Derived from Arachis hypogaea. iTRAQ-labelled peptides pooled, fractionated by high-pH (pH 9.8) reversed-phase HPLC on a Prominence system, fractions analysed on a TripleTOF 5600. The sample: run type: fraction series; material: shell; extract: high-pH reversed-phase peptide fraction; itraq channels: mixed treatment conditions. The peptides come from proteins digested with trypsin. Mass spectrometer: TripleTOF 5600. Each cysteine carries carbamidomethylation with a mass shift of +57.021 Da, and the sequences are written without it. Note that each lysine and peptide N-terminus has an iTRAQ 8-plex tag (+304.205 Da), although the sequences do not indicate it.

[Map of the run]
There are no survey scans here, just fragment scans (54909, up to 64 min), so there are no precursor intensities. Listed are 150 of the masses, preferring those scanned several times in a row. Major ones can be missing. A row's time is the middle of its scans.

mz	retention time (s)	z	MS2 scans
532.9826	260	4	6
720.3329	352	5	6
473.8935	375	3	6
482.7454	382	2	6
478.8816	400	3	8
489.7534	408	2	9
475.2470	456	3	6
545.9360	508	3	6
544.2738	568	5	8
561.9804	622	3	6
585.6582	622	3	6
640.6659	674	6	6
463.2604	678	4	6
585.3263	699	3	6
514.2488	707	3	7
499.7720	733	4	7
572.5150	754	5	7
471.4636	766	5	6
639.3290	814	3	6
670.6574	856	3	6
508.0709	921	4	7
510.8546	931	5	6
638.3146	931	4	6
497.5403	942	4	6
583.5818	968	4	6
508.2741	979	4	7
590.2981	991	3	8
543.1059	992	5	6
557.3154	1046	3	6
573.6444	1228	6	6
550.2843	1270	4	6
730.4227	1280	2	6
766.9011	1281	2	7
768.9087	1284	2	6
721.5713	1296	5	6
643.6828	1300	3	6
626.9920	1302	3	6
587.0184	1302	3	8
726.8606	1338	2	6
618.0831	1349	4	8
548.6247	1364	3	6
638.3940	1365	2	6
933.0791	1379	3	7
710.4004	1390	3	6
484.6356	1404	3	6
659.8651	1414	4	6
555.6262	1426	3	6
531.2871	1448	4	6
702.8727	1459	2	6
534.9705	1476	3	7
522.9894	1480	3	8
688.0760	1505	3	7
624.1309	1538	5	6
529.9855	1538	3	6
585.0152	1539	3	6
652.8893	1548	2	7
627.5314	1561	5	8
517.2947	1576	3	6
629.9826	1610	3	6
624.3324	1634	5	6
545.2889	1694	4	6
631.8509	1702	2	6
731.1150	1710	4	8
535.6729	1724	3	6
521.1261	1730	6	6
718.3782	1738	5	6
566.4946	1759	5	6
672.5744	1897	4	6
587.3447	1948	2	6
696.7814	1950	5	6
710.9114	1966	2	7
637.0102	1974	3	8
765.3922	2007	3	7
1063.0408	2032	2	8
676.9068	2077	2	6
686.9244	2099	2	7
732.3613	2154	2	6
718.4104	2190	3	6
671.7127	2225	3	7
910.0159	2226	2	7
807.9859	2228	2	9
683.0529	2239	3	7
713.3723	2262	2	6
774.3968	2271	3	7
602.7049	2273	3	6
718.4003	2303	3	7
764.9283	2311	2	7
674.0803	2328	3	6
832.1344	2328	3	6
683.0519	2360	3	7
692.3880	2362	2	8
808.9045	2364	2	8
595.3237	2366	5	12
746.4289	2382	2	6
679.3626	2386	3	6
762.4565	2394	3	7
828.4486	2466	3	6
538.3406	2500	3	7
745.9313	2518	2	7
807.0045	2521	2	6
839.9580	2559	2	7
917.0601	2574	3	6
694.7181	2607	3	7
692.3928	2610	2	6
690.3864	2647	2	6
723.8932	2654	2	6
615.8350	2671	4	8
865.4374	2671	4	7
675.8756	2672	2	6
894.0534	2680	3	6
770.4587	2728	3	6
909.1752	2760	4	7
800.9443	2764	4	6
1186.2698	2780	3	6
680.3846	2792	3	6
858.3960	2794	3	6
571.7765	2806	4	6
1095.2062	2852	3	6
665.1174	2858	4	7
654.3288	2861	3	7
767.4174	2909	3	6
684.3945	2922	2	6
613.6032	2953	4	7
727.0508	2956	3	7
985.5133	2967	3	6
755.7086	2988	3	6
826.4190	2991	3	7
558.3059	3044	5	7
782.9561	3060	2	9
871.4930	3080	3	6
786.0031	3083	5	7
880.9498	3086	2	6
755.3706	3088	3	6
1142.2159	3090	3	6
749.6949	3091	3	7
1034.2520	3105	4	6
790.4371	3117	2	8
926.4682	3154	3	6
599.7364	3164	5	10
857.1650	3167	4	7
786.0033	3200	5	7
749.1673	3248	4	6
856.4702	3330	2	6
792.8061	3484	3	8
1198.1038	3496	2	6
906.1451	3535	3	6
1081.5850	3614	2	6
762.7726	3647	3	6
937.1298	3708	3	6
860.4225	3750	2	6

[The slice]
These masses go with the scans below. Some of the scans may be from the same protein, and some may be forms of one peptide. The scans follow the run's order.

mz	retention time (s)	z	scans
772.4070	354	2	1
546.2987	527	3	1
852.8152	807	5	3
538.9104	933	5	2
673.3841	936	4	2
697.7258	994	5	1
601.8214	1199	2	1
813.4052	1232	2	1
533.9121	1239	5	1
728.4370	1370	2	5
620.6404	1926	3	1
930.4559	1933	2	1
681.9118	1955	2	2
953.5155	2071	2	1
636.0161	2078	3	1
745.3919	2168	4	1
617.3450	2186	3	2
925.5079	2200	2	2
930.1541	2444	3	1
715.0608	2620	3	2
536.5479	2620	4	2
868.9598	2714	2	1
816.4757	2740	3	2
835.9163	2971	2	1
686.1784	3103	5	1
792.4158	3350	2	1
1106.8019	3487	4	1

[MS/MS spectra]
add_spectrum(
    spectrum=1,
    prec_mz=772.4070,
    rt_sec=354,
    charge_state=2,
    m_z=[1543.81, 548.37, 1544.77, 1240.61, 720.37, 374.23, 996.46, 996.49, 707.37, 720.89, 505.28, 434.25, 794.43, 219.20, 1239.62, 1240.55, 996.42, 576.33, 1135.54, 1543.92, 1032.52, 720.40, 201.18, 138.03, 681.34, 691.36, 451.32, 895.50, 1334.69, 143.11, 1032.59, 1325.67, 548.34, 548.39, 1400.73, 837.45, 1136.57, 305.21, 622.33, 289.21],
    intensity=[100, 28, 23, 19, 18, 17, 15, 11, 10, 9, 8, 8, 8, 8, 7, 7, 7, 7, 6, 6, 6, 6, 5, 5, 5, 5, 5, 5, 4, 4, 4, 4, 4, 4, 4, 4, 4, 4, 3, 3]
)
Best candidate: EAAMSSDPK
Certainty: 0.99
Other candidates: none
Protein: Uncharacterized protein (Ahy_A07g037359, A0A445CIH8)
Peak assignments: 305.21 is whole tag | 434.25 is b1 | 451.32 is y1 | 505.28 is b2 | 548.34 is a3 | 548.37 is y2 | 576.33 is b3 | 707.37 is b4 | 837.45 is y5 | 996.46 is b7

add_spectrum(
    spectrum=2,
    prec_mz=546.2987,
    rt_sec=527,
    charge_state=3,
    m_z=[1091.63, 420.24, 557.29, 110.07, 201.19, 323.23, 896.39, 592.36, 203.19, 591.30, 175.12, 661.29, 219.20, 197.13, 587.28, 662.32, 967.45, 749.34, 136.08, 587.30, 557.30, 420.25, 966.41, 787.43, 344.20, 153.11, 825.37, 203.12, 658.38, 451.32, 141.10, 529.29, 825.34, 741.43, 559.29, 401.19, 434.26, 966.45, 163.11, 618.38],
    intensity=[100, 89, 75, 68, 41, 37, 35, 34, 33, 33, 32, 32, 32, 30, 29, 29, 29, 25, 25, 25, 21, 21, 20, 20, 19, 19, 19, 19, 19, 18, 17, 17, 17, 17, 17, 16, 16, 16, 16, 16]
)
Best candidate: unassigned

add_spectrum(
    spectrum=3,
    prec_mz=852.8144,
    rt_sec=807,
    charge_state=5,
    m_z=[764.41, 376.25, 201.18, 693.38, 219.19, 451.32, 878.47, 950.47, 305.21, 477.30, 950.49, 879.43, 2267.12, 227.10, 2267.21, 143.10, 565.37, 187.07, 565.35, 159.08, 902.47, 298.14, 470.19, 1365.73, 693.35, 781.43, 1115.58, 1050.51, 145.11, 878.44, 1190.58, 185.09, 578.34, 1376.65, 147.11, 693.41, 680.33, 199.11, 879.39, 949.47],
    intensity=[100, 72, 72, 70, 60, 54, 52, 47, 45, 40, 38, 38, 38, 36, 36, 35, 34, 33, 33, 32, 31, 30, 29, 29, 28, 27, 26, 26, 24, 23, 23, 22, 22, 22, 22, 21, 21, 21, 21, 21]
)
Best candidate: ATTDAN[Deamidated]ATTGADAAGENGVPEAGDKPVQMETDNK
Certainty: 0.80
Other candidates: ATTDANATTGADAAGEN[Deamidated]GVPEAGDKPVQMETDNK [0.10]
Same sequence; the site is what is uncertain.
Protein: Uncharacterized protein (Ahy_A07g037359, A0A445CIH8)
Peak assignments (first sequence): 376.25 is b1 | 451.32 is y1 | 470.19 is int(PEAGD) | 477.30 is b2 | 578.34 is b3 | 693.38 is b4 | 764.41 is b5 | 781.43 is y4 | 879.43 is b6 | 950.47 is b7

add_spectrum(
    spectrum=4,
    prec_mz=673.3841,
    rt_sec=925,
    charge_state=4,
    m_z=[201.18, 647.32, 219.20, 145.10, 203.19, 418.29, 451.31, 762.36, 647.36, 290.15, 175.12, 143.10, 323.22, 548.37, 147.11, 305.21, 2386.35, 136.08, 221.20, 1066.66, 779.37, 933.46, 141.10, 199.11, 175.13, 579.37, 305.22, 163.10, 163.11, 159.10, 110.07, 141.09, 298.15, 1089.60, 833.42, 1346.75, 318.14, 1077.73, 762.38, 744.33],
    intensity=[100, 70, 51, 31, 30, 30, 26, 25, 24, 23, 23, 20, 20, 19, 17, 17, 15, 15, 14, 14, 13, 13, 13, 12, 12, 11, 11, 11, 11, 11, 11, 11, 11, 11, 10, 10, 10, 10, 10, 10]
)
Best candidate: IKTDKPYGIN[Deamidated]GGMNLR
Certainty: 0.85
Other candidates: none
Protein: Photosystem II 10 kDa polypeptide, chloroplastic (Ahy_A07g036897, A0A445CH92)
Peak assignments: 136.08 is imm Y | 175.12 is y1 | 305.21 is whole tag | 318.14 is int(PYG) | 418.29 is b1 | 647.32 is y6 | 762.36 is y7 | 1066.66 is b4

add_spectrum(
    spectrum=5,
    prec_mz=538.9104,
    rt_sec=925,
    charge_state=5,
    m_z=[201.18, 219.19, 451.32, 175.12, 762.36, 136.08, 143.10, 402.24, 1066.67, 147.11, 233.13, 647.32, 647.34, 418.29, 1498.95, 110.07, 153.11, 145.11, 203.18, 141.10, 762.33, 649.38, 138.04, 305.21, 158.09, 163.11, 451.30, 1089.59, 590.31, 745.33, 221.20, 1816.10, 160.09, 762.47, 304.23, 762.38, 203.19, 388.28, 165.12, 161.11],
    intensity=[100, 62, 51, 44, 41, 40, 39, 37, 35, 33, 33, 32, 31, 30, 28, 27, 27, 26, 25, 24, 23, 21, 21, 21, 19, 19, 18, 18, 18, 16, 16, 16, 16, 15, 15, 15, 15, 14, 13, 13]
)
Same neutral mass as scan 4, at another charge and at about the same time. The peaks in common include that scan's b1, b4, y1, y6 and y7.
Best candidate: IKTDKPYGIN[Deamidated]GGMNLR
Certainty: 0.98
Other candidates: none
Protein: Photosystem II 10 kDa polypeptide, chloroplastic (Ahy_A07g036897, A0A445CH92)
Peak assignments: 136.08 is imm Y | 158.09 is y1-NH3 | 175.12 is y1 | 402.24 is y3 | 418.29 is b1 | 590.31 is y5 | 647.32 is y6 | 649.38 is int(KTD) | 745.33 is y7-NH3 | 762.36 is y7 | 1066.67 is b4 | 1498.95 is b5 | 1816.10 is b8

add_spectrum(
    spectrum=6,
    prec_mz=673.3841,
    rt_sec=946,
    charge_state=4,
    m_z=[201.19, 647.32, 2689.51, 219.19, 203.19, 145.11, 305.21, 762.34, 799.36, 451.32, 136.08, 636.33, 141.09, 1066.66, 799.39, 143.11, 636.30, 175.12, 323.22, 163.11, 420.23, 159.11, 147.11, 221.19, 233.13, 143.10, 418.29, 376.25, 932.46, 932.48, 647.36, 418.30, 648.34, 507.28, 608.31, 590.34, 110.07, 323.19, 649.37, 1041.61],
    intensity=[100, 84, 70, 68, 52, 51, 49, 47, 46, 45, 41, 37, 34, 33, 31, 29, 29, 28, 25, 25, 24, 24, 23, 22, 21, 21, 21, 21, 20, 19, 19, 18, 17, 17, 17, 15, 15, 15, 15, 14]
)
Same precursor as scan 4 and at about the same time. Recurring here: that scan's b1, b4, y1 and y6.
Best candidate: IKTDKPYGIN[Deamidated]GGMNLR
Certainty: 0.65
Other candidates: none
Protein: Photosystem II 10 kDa polypeptide, chloroplastic (Ahy_A07g036897, A0A445CH92), if the peptide is right
Peak assignments: 136.08 is imm Y | 175.12 is y1 | 418.30 is b1 | 647.32 is y6 | 932.46 is y9 | 1066.66 is b4

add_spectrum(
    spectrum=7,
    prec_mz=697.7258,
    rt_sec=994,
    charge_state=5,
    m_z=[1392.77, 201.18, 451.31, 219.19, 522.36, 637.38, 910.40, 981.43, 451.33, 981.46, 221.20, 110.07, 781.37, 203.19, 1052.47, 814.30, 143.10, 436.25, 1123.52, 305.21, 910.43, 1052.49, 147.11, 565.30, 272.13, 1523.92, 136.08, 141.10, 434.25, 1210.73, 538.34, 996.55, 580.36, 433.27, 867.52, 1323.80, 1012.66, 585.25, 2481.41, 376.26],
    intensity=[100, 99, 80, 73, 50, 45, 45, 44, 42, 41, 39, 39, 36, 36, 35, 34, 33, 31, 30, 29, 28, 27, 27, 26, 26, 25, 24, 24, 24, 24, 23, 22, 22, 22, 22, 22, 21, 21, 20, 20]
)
Best candidate: METDEAAAAEAPAPPSSTDNDVNMQDAK
Certainty: 0.90
Other candidates: none
Protein: Uncharacterized protein (Ahy_A07g037359, A0A445CIH8)
Peak assignments: 436.25 is b1 | 451.31 is y1 | 522.36 is y2 | 565.30 is b2 | 585.25 is int(PPSSTD) | 637.38 is y3 | 781.37 is b4 | 910.40 is b5 | 981.46 is b6 | 1052.49 is b7 | 1123.52 is b8

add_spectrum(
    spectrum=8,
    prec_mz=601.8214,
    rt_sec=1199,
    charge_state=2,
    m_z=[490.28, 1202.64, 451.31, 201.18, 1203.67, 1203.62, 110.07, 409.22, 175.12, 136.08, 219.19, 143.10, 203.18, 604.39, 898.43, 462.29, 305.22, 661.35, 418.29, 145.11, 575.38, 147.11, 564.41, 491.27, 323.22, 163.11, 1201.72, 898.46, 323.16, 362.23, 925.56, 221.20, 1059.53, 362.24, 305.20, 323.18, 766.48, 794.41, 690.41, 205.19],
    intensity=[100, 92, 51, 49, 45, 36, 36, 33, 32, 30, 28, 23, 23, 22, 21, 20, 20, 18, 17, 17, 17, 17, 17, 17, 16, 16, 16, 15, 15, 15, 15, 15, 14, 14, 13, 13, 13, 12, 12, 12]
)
Best candidate: LNFDAYR
Certainty: 0.90
Other candidates: none
Protein: Beta-glucosidase (Ahy_B05g075276, A0A444Z0X0)
Peak assignments: 136.08 is imm Y | 175.12 is y1 | 409.22 is y3 | 418.29 is b1 | 1202.64 is prec

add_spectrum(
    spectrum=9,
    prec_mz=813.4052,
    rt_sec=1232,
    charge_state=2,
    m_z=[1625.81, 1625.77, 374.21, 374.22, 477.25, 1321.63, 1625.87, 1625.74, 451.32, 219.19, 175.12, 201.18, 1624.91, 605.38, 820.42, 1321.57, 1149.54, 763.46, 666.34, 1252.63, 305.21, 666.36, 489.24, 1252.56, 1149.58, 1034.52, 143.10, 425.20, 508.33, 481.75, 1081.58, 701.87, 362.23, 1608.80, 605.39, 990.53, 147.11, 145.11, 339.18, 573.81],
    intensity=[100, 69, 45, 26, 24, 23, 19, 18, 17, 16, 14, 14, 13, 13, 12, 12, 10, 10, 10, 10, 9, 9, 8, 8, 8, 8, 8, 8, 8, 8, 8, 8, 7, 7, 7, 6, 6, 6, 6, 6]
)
Best candidate: GN[Deamidated]DVDAIFN[Deamidated]QAR
Certainty: 0.70
Other candidates: GNDVDAIFN[Deamidated]QAR selected as M+1 [0.25]
The extra dalton could be deamidation or an isotope peak.
Protein: Uncharacterized protein (Ahy_A04g021170, A0A445DJL5)
Peak assignments (first sequence): 175.12 is y1 | 305.21 is whole tag | 362.23 is b1 | 374.22 is y3 | 477.25 is b2 | 489.24 is y4 | 820.42 is y7 | 1034.52 is y9 | 1149.54 is y10 | 1252.56 is b9

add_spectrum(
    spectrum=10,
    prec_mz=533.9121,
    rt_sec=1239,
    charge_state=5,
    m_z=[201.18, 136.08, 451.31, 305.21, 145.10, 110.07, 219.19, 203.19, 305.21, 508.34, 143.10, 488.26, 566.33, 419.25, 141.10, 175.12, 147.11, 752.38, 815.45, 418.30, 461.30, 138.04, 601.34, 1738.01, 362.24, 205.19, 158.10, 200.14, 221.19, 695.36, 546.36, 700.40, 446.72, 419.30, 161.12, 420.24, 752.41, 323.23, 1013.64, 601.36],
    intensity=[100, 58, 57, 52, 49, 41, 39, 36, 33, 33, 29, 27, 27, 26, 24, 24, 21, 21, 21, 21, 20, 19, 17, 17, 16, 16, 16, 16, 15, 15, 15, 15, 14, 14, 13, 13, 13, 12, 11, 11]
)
Best candidate: FKEEYKIDVLQNAR
Certainty: 0.99
Other candidates: none
Protein: Uncharacterized protein (Ahy_A07g037359, A0A445CIH8)
Peak assignments: 136.08 is imm Y | 175.12 is y1 | 488.26 is y4 | 601.34 is y5 | 700.40 is y6 | 815.45 is y7 | 1013.64 is b3 | 1738.01 is b6

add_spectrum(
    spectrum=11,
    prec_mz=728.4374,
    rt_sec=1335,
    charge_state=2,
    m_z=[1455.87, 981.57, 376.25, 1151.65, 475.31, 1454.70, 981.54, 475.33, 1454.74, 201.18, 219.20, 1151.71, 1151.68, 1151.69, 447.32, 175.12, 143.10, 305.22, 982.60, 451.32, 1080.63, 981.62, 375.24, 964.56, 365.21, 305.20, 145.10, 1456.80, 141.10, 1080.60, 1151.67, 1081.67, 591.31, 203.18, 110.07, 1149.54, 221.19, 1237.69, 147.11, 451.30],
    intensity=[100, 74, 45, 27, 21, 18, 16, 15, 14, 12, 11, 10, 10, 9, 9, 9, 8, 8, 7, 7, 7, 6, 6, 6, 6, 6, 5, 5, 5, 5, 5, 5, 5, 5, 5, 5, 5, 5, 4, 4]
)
Best candidate: AVPPAVIESIR
Certainty: 0.90
Other candidates: none
Protein: a variant or close relative of Isopropylmalate dehydrogenase-like domain-containing protein (Ahy_B07g088947, A0A444YFZ8)
Peak assignments: 175.12 is y1 | 375.24 is y3 | 376.25 is b1 | 447.32 is a2 | 964.56 is y9-NH3 | 981.57 is y9 | 1080.63 is y10 | 1081.67 is b8 | 1455.87 is prec

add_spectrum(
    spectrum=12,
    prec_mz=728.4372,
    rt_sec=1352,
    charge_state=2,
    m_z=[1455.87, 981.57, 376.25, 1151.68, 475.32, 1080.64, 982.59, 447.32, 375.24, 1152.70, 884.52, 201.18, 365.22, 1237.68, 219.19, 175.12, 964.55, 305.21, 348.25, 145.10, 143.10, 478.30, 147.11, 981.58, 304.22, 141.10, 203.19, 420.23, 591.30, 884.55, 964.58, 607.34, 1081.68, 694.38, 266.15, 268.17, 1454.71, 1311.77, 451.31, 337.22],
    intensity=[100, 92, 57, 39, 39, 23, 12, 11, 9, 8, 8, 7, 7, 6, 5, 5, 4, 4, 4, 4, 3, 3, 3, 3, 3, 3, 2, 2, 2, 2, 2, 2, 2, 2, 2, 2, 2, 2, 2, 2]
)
The same precursor as scan 11 and at about the same time. Recurring here: scan 11's b1, y1, y3, y9 and y10.
Best candidate: AVPPAVIESIR
Certainty: 0.99
Other candidates: none
Protein: a variant or close relative of Isopropylmalate dehydrogenase-like domain-containing protein (Ahy_B07g088947, A0A444YFZ8)
Peak assignments: 175.12 is y1 | 266.15 is int(PPA) | 268.17 is int(PAV) | 305.21 is whole tag | 348.25 is a1 | 365.22 is int(VPPA) | 375.24 is y3 | 376.25 is b1 | 447.32 is a2 | 475.32 is b2 | 478.30 is int(PPAVI) | 607.34 is int(PPAVIE) | 884.52 is y8 | 964.55 is y9-NH3 | 981.57 is y9 | 1080.64 is y10 | 1455.87 is prec

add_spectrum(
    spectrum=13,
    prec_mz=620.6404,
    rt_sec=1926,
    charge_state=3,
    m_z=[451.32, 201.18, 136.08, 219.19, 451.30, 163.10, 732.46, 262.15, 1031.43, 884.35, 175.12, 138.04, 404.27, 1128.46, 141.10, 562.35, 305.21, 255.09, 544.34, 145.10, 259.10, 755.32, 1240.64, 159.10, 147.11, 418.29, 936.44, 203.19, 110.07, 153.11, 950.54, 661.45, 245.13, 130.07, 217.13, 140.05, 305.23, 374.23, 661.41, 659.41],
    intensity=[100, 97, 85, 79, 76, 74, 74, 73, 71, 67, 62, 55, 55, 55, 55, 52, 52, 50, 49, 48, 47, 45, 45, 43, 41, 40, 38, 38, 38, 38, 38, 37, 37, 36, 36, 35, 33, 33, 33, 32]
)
Best candidate: VASVAPFEACFDSR
Certainty: 0.99
Other candidates: none
Protein: Peptidase A1 domain-containing protein (Ahy_A04g021273, A0A445DJZ7)
Peak assignments: 175.12 is y1 | 245.13 is y2-NH3 | 262.15 is y2 | 544.34 is b3-H2O | 562.35 is b3 | 661.41 is b4 | 732.46 is b5 | 755.32 is y6 | 884.35 is y7 | 1031.43 is y8 | 1128.46 is y9

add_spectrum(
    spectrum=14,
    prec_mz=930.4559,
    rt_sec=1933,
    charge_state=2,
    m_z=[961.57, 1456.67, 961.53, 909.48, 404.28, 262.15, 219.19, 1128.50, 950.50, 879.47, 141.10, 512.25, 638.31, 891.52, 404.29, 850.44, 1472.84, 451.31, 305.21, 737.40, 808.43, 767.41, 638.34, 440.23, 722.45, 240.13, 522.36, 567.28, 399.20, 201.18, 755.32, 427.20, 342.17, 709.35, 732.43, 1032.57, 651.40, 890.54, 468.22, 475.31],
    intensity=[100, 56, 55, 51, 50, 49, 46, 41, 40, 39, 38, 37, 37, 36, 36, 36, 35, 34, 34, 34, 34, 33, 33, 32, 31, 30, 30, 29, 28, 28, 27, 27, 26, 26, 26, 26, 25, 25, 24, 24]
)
Best candidate: VASVAPFEACFDSR
Certainty: 0.90
Other candidates: none
Protein: Peptidase A1 domain-containing protein (Ahy_A04g021273, A0A445DJZ7)
Peak assignments: 262.15 is y2 | 404.28 is b1 | 475.31 is b2 | 755.32 is y6 | 1128.50 is y9 | 1456.67 is y13

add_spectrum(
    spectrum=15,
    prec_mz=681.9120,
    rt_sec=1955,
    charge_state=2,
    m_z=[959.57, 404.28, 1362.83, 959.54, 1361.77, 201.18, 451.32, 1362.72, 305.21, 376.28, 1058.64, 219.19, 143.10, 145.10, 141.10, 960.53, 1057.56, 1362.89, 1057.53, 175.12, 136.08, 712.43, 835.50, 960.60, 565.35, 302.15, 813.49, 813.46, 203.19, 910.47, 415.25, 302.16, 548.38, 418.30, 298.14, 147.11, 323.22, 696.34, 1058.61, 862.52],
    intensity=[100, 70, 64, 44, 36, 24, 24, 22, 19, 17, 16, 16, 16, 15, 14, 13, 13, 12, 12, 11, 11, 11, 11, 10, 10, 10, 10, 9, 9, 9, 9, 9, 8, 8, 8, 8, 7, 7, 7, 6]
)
Best candidate: VPGFLIVSAR
Certainty: 0.30
Other candidates: none
Protein: Thioredoxin domain-containing protein (Ahy_B03g066575, A0A445A4A5), if the peptide is right
Peak assignments: 175.12 is y1 | 305.21 is whole tag | 376.28 is a1 | 404.28 is b1 | 862.52 is y8 | 959.57 is y9 | 1362.83 is prec

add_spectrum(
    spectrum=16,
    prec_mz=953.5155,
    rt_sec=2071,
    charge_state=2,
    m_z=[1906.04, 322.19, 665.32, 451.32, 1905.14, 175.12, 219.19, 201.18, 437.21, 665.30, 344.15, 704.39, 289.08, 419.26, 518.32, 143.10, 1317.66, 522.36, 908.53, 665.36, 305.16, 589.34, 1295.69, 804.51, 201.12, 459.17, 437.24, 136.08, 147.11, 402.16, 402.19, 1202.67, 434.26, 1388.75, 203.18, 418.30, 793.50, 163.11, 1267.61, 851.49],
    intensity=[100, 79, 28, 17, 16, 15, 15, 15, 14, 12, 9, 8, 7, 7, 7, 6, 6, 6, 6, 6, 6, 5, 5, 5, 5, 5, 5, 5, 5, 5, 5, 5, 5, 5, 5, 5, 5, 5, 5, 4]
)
Best candidate: NVADFFDATVAK
Certainty: 0.90
Other candidates: none
Protein: Glutamyl-tRNA(Gln) amidotransferase subunit B, chloroplastic/mitochondrial (GATB, A0A445DNI1)
Peak assignments: 419.26 is b1 | 451.32 is y1 | 518.32 is b2 | 522.36 is y2 | 704.39 is b4 | 793.50 is y5 | 908.53 is y6 | 1202.67 is y8 | 1267.61 is b9-H2O | 1388.75 is y10 | 1906.04 is prec

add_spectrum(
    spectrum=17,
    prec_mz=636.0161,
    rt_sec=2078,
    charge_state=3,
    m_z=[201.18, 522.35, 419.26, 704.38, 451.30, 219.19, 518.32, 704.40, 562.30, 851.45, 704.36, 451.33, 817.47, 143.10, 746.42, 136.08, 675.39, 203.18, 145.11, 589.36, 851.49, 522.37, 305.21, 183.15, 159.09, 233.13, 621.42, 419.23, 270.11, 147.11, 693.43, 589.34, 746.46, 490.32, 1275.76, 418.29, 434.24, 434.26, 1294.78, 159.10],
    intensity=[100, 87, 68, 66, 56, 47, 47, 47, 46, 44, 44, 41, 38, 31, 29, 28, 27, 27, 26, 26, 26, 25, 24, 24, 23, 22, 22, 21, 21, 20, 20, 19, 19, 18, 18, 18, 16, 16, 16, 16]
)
Same neutral mass as scan 16, in a different charge state and at about the same time. The peaks in common include scan 16's b1, b2, b4, y1 and y2.
Best candidate: NVADFFDATVAK
Certainty: 0.99
Other candidates: none
Protein: Glutamyl-tRNA(Gln) amidotransferase subunit B, chloroplastic/mitochondrial (GATB, A0A445DNI1)
Peak assignments: 305.21 is whole tag | 419.26 is b1 | 451.33 is y1 | 490.32 is a2 | 518.32 is b2 | 522.35 is y2 | 589.36 is b3 | 621.42 is y3 | 704.38 is b4 | 851.45 is b5

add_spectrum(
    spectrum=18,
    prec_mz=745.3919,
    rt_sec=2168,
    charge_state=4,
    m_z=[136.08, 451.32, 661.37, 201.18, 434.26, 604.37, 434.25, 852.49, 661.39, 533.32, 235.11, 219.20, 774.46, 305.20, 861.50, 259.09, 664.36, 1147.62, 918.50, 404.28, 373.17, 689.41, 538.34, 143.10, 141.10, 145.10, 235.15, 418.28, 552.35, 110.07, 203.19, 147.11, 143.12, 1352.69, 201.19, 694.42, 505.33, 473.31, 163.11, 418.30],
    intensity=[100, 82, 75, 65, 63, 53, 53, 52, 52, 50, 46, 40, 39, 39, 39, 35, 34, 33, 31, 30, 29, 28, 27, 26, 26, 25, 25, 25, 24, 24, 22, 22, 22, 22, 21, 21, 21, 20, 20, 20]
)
Best candidate: EVAGLSGLDFAYVDNTAVYHTK
Certainty: 0.90
Other candidates: none
Protein: Vacuolar membrane protease (Ahy_B09g099045, A0A444XSU3)
Peak assignments: 110.07 is imm H | 136.08 is imm Y | 373.17 is int(SGLD) | 434.25 is b1 | 451.32 is y1 | 505.33 is a2 | 533.32 is b2 | 604.37 is b3 | 661.39 is b4 | 774.46 is b5 | 852.49 is y4 | 861.50 is b6 | 918.50 is b7 | 1352.69 is y9

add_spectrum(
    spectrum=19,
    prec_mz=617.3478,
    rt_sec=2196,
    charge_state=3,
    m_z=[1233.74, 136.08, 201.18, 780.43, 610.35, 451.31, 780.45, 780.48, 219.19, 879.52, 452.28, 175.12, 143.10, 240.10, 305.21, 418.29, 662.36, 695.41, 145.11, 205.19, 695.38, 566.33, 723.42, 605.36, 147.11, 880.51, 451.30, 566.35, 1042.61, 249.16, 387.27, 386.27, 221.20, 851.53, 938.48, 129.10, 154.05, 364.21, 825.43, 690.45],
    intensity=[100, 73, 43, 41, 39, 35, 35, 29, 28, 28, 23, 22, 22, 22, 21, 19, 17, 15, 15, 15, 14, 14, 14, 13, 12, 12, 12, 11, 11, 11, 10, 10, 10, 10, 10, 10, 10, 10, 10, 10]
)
Best candidate: FTGIGVYLEDK
Certainty: 0.99
Other candidates: none
Protein: Chalcone-flavonone isomerase family protein (Ahy_B09g099541, A0A444XU76)
Peak assignments: 136.08 is imm Y | 305.21 is whole tag | 451.31 is y1 | 452.28 is b1 | 566.35 is y2 | 610.35 is b3 | 695.38 is y3 | 723.42 is b4 | 780.45 is b5 | 851.53 is a6 | 879.52 is b6 | 1042.61 is b7

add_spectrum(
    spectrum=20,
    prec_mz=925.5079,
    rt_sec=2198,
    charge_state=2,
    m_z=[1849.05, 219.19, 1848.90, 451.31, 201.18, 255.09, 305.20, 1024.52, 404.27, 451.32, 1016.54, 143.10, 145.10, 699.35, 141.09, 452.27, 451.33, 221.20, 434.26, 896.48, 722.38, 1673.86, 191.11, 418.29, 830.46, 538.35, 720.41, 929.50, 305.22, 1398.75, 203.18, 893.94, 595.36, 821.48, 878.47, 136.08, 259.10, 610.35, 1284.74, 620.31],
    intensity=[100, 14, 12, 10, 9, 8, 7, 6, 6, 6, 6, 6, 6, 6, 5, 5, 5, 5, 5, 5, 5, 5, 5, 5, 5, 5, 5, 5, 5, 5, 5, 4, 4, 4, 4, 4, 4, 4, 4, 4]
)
Best candidate: FTGIGVYLEDK
Certainty: 0.60
Other candidates: LVSVEESSLEANLR [0.05]
More than one peptide fits the precursor and some of the fragments.
Protein: Chalcone-flavonone isomerase family protein (Ahy_B09g099541, A0A444XU76), if the peptide is right
Peak assignments (first sequence): 136.08 is imm Y | 451.32 is y1 | 610.35 is b3 | 1284.74 is b9 | 1398.75 is y10

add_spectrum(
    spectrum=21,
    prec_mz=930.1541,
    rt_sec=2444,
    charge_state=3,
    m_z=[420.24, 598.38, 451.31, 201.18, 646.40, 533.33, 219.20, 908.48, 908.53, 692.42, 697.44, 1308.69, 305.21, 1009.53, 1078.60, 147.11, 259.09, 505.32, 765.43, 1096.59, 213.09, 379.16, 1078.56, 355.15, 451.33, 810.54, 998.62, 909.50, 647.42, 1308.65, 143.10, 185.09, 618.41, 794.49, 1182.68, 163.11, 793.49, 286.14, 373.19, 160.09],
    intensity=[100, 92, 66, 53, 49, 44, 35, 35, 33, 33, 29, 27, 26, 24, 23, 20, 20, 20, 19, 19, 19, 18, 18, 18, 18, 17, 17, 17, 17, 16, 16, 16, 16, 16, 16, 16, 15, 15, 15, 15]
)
Best candidate: DILFDTSPDPSNPSTSLVFK
Certainty: 0.90
Other candidates: none
Protein: a variant or close relative of alpha-glucosidase (Ahy_Scaffold6g107914, A0A444WNW7)
Peak assignments: 420.24 is b1 | 451.31 is y1 | 505.32 is a2 | 533.33 is b2 | 598.38 is y2 | 618.41 is a3 | 646.40 is b3 | 697.44 is y3 | 793.49 is y4-NH3 | 810.54 is y4 | 908.48 is b5 | 998.62 is y6 | 1009.53 is b6 | 1078.56 is b7-H2O | 1096.59 is b7 | 1182.68 is y8 | 1308.65 is b9

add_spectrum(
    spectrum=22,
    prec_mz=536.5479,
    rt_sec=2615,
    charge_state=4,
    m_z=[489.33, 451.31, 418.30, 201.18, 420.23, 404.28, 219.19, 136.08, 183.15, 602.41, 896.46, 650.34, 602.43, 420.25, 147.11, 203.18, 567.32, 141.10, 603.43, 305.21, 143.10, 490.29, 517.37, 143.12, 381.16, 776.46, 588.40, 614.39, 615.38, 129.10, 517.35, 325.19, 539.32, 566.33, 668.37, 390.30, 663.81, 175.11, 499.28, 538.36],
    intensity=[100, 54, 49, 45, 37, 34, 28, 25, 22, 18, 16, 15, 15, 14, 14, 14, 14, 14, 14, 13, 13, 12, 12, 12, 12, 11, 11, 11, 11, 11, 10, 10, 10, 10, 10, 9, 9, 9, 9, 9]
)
Best candidate: DFTLDPINFPLDK
Certainty: 0.90
Other candidates: none
Protein: alpha-glucosidase (Ahy_Scaffold6g107914, A0A444WNW7)
Peak assignments: 325.19 is int(PIN) | 420.23 is b1 | 451.31 is y1 | 539.32 is a2 | 566.33 is y2 | 567.32 is b2 | 650.34 is b3-H2O | 668.37 is b3 | 896.46 is b5

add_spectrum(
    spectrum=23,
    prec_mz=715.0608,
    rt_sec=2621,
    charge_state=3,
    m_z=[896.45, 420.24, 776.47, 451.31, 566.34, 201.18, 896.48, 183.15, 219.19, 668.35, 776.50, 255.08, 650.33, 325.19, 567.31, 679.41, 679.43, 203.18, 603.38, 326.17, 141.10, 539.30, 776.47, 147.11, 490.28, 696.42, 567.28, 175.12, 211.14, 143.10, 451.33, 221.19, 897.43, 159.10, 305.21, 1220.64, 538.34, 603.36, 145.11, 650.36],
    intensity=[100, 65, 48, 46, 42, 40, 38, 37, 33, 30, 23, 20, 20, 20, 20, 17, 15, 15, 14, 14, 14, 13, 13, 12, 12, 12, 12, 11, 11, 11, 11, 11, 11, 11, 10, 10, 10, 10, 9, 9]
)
The same neutral mass as scan 22, at another charge and at about the same time. Recurring here: scan 22's b1, b2, b5, y1 and y2.
Best candidate: DFTLDPINFPLDK
Certainty: 0.99
Other candidates: none
Protein: alpha-glucosidase (Ahy_Scaffold6g107914, A0A444WNW7)
Peak assignments: 183.15 is int(PI-CO) | 211.14 is int(PI) | 325.19 is int(PIN) | 420.24 is b1 | 451.31 is y1 | 539.30 is a2 | 566.34 is y2 | 567.31 is b2 | 650.33 is b3-H2O | 668.35 is b3 | 679.43 is y3 | 776.47 is y4 | 896.45 is b5 | 1220.64 is b8

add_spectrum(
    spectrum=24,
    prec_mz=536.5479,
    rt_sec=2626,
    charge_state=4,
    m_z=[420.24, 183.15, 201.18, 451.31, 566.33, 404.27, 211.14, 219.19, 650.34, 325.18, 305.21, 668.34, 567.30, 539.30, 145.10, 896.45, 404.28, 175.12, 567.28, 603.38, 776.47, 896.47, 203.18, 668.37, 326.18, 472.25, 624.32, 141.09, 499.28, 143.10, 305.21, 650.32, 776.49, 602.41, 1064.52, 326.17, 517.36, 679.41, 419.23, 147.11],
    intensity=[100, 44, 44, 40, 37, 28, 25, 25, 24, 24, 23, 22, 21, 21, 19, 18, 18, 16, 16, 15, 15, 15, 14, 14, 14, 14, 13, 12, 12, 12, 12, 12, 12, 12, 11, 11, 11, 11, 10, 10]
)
The same precursor as scan 22 and at about the same time. Shared peaks include that scan's b1, b3, b5 and y1.
Best candidate: DFTLDPINFPLDK
Certainty: 0.99
Other candidates: none
Protein: alpha-glucosidase (Ahy_Scaffold6g107914, A0A444WNW7)
Peak assignments: 325.18 is int(PIN) | 420.24 is b1 | 451.31 is y1 | 539.30 is a2 | 567.30 is b2 | 650.34 is b3-H2O | 668.37 is b3 | 776.49 is y4 | 896.47 is b5

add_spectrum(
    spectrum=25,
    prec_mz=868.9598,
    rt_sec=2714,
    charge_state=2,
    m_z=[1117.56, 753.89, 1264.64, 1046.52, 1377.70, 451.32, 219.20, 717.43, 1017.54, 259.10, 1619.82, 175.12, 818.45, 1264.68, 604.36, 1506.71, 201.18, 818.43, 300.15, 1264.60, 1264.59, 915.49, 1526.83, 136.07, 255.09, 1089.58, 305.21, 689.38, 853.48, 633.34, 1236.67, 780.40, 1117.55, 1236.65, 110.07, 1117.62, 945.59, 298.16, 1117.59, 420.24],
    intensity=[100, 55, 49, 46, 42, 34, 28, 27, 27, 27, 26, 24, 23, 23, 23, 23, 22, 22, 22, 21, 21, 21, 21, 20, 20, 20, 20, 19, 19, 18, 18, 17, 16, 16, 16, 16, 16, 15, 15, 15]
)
Best candidate: RGDNAPMAFIELV
Certainty: 0.99
Other candidates: none
Protein: Large ribosomal subunit protein bL17c (Ahy_B09g095819, A0A444XGR6)
Peak assignments: 305.21 is whole tag | 689.38 is b10^2 | 753.89 is b11^2 | 818.45 is b5 | 915.49 is b6 | 1046.52 is b7 | 1089.58 is a8 | 1117.59 is b8 | 1236.65 is a9 | 1264.64 is b9 | 1377.70 is b10 | 1619.82 is b12

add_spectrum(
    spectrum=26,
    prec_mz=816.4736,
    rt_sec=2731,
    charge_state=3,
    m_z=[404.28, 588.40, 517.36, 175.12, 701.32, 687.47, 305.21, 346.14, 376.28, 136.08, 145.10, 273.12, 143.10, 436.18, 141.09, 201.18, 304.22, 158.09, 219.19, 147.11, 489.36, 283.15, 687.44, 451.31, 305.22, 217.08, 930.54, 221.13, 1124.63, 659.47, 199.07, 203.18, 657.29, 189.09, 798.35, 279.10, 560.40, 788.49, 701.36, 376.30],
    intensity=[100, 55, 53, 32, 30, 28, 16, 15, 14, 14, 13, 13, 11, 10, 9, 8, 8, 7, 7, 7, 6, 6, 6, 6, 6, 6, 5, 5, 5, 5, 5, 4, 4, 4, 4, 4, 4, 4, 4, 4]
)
Best candidate: GVEVGLAHGFLLVGPFVK
Certainty: 0.60
Other candidates: VRVIICSGTESAVGRIVVAR selected as M+1 [0.15]
More than one peptide fits the precursor and some of the fragments.
Protein: Photosystem I reaction center subunit XI, chloroplastic (Ahy_A04g018035, A0A445DCS8), if the peptide is right
Peak assignments (first sequence): 451.31 is y1 | 1124.63 is b9

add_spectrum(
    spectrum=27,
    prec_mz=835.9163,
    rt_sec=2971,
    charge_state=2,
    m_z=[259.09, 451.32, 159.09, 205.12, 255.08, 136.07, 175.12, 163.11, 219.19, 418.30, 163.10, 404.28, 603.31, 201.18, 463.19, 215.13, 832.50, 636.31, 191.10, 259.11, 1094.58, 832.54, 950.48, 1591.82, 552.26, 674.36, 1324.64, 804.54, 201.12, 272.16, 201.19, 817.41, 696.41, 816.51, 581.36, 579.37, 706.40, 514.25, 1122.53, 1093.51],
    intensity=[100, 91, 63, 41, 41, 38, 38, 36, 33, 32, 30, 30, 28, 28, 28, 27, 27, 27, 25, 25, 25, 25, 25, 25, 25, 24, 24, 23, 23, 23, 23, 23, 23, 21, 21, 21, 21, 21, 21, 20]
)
Best candidate: none found

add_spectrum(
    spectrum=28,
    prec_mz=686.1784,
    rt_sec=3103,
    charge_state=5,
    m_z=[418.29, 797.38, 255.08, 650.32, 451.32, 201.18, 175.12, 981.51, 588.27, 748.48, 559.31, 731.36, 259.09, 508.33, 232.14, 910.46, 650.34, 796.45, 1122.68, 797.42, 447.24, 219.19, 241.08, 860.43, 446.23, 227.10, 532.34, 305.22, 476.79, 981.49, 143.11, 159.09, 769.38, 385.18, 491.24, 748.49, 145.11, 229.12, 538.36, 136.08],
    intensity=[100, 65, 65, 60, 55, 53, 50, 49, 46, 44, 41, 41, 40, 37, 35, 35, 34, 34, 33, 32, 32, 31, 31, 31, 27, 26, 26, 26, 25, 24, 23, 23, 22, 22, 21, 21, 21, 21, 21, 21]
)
Best candidate: LNLHGIVAIDSATLLEEEEVDIPISK
Certainty: 0.60
Other candidates: none
Protein: a variant or close relative of Uncharacterized protein (Ahy_A07g037359, A0A445CIH8), if the peptide is right
Peak assignments: 418.29 is b1 | 451.32 is y1 | 476.79 is b6^2 | 532.34 is b2 | 538.36 is y2 | 748.48 is y4 | 796.45 is b13-H2O^2 | 1122.68 is b8
Likely co-fragmented peptide: TEDFLAIVEEGQDEEGDLAAER, 4+, precursor 685.83. Ions: 446.23 is y4 | 650.32 is b3 | 731.36 is y7 | 981.51 is b6

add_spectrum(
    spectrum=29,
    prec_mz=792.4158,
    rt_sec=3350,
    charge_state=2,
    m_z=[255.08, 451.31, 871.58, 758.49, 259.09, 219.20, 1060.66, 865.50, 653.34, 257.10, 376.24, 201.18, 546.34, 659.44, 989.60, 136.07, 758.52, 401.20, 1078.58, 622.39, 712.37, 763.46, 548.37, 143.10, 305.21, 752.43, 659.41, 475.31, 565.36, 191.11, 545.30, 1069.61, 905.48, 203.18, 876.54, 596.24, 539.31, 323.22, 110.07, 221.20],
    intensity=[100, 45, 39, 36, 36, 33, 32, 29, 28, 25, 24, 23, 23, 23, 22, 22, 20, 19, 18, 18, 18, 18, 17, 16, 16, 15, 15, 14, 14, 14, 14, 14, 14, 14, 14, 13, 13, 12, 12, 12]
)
Best candidate: IGFNGGGYLEPGV
Certainty: 0.30
Other candidates: none
Protein: Uncharacterized protein (Ahy_B03g063110, A0A444ZWE3), if the peptide is right
Peak assignments: 136.07 is imm Y | 305.21 is whole tag | 401.20 is y4 | 475.31 is b2 | 622.39 is b3

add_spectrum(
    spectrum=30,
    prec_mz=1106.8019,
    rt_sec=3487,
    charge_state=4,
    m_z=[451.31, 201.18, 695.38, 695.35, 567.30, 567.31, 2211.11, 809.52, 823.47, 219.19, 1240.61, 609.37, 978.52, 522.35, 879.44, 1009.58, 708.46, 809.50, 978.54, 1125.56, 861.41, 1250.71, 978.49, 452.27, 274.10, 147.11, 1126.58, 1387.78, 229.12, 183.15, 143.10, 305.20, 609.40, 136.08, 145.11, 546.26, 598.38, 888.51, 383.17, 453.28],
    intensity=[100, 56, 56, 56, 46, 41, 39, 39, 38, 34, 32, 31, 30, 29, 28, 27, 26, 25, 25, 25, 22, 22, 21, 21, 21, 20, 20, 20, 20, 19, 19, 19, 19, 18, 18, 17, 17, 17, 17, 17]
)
Best candidate: FDQPSVFDSSGEVGDITGLYLIDEEGVLQSVDVSAK
Certainty: 0.90
Other candidates: none
Protein: Photosystem II reaction center Psb28 protein (Ahy_B02g058822, A0A445AFG8)
Peak assignments: 136.08 is imm Y | 274.10 is int(SGE) | 305.20 is y3^2 | 451.31 is y1 | 522.35 is y2 | 567.31 is b2 | 695.38 is b3 | 708.46 is y4 | 823.47 is y5 | 879.44 is b5 | 978.52 is b6 | 1009.58 is y7 | 1240.61 is b8 | 1250.71 is y9

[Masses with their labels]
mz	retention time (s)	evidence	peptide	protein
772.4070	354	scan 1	EAAMSSDPK	Uncharacterized protein (A0A445CIH8)
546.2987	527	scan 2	unassigned	-
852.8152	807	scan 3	ATTDAN[Deamidated]ATTGADAAGENGVPEAGDKPVQMETDNK (site uncertain)	Uncharacterized protein (A0A445CIH8)
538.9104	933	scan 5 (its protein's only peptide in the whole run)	IKTDKPYGIN[Deamidated]GGMNLR	Photosystem II 10 kDa polypeptide, chloroplastic (A0A445CH92) (rests on one peptide)
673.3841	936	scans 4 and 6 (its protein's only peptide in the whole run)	IKTDKPYGIN[Deamidated]GGMNLR	Photosystem II 10 kDa polypeptide, chloroplastic (A0A445CH92) (rests on one peptide)
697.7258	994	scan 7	METDEAAAAEAPAPPSSTDNDVNMQDAK	Uncharacterized protein (A0A445CIH8)
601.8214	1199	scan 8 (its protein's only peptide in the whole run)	LNFDAYR	Beta-glucosidase (A0A444Z0X0) (rests on one peptide)
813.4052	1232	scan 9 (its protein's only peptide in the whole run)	GN[Deamidated]DVDAIFN[Deamidated]QAR (uncertain)	Uncharacterized protein (A0A445DJL5) (rests on one peptide)
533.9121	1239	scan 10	FKEEYKIDVLQNAR	Uncharacterized protein (A0A445CIH8)
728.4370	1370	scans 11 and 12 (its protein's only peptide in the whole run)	AVPPAVIESIR	a variant or close relative of Isopropylmalate dehydrogenase-like domain-containing protein (A0A444YFZ8) (rests on one peptide)
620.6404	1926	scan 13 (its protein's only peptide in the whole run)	VASVAPFEACFDSR	Peptidase A1 domain-containing protein (A0A445DJZ7) (rests on one peptide)
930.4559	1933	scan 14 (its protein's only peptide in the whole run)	VASVAPFEACFDSR	Peptidase A1 domain-containing protein (A0A445DJZ7) (rests on one peptide)
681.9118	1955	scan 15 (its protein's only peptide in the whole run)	VPGFLIVSAR (only a guess)	Thioredoxin domain-containing protein (A0A445A4A5), if the peptide is right (rests on one peptide)
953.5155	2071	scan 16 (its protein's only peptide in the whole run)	NVADFFDATVAK	GATB (rests on one peptide)
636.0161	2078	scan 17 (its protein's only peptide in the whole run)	NVADFFDATVAK	GATB (rests on one peptide)
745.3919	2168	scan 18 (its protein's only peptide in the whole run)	EVAGLSGLDFAYVDNTAVYHTK	Vacuolar membrane protease (A0A444XSU3) (rests on one peptide)
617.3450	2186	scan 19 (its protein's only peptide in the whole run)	FTGIGVYLEDK	Chalcone-flavonone isomerase family protein (A0A444XU76) (rests on one peptide)
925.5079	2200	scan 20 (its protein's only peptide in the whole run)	FTGIGVYLEDK (uncertain)	Chalcone-flavonone isomerase family protein (A0A444XU76), if the peptide is right (rests on one peptide)
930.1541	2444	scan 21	DILFDTSPDPSNPSTSLVFK	a variant or close relative of alpha-glucosidase (A0A444WNW7)
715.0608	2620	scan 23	DFTLDPINFPLDK	alpha-glucosidase (A0A444WNW7)
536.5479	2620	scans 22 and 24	DFTLDPINFPLDK	alpha-glucosidase (A0A444WNW7)
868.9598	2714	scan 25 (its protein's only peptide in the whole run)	RGDNAPMAFIELV	Large ribosomal subunit protein bL17c (A0A444XGR6) (rests on one peptide)
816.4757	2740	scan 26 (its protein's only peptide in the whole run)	GVEVGLAHGFLLVGPFVK (uncertain)	Photosystem I reaction center subunit XI, chloroplastic (A0A445DCS8), if the peptide is right (rests on one peptide)
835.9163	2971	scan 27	unassigned	-
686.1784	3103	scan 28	LNLHGIVAIDSATLLEEEEVDIPISK (uncertain)	a variant or close relative of Uncharacterized protein (A0A445CIH8), if the peptide is right
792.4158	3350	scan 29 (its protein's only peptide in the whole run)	IGFNGGGYLEPGV (only a guess)	Uncharacterized protein (A0A444ZWE3), if the peptide is right (rests on one peptide)
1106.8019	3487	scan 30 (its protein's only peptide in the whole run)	FDQPSVFDSSGEVGDITGLYLIDEEGVLQSVDVSAK	Photosystem II reaction center Psb28 protein (A0A445AFG8) (rests on one peptide)

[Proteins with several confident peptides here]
- Scans 1, 3, 7 and 10: 4 peptides of Uncharacterized protein (Ahy_A07g037359, A0A445CIH8). These scans cover residues 246-259, 520-581 and 726-734 of its 1769 residues. Scan 28 may belong here too.
- Scans 21, 22, 23 and 24: 2 peptides of alpha-glucosidase (Ahy_Scaffold6g107914, A0A444WNW7) or of its close relatives.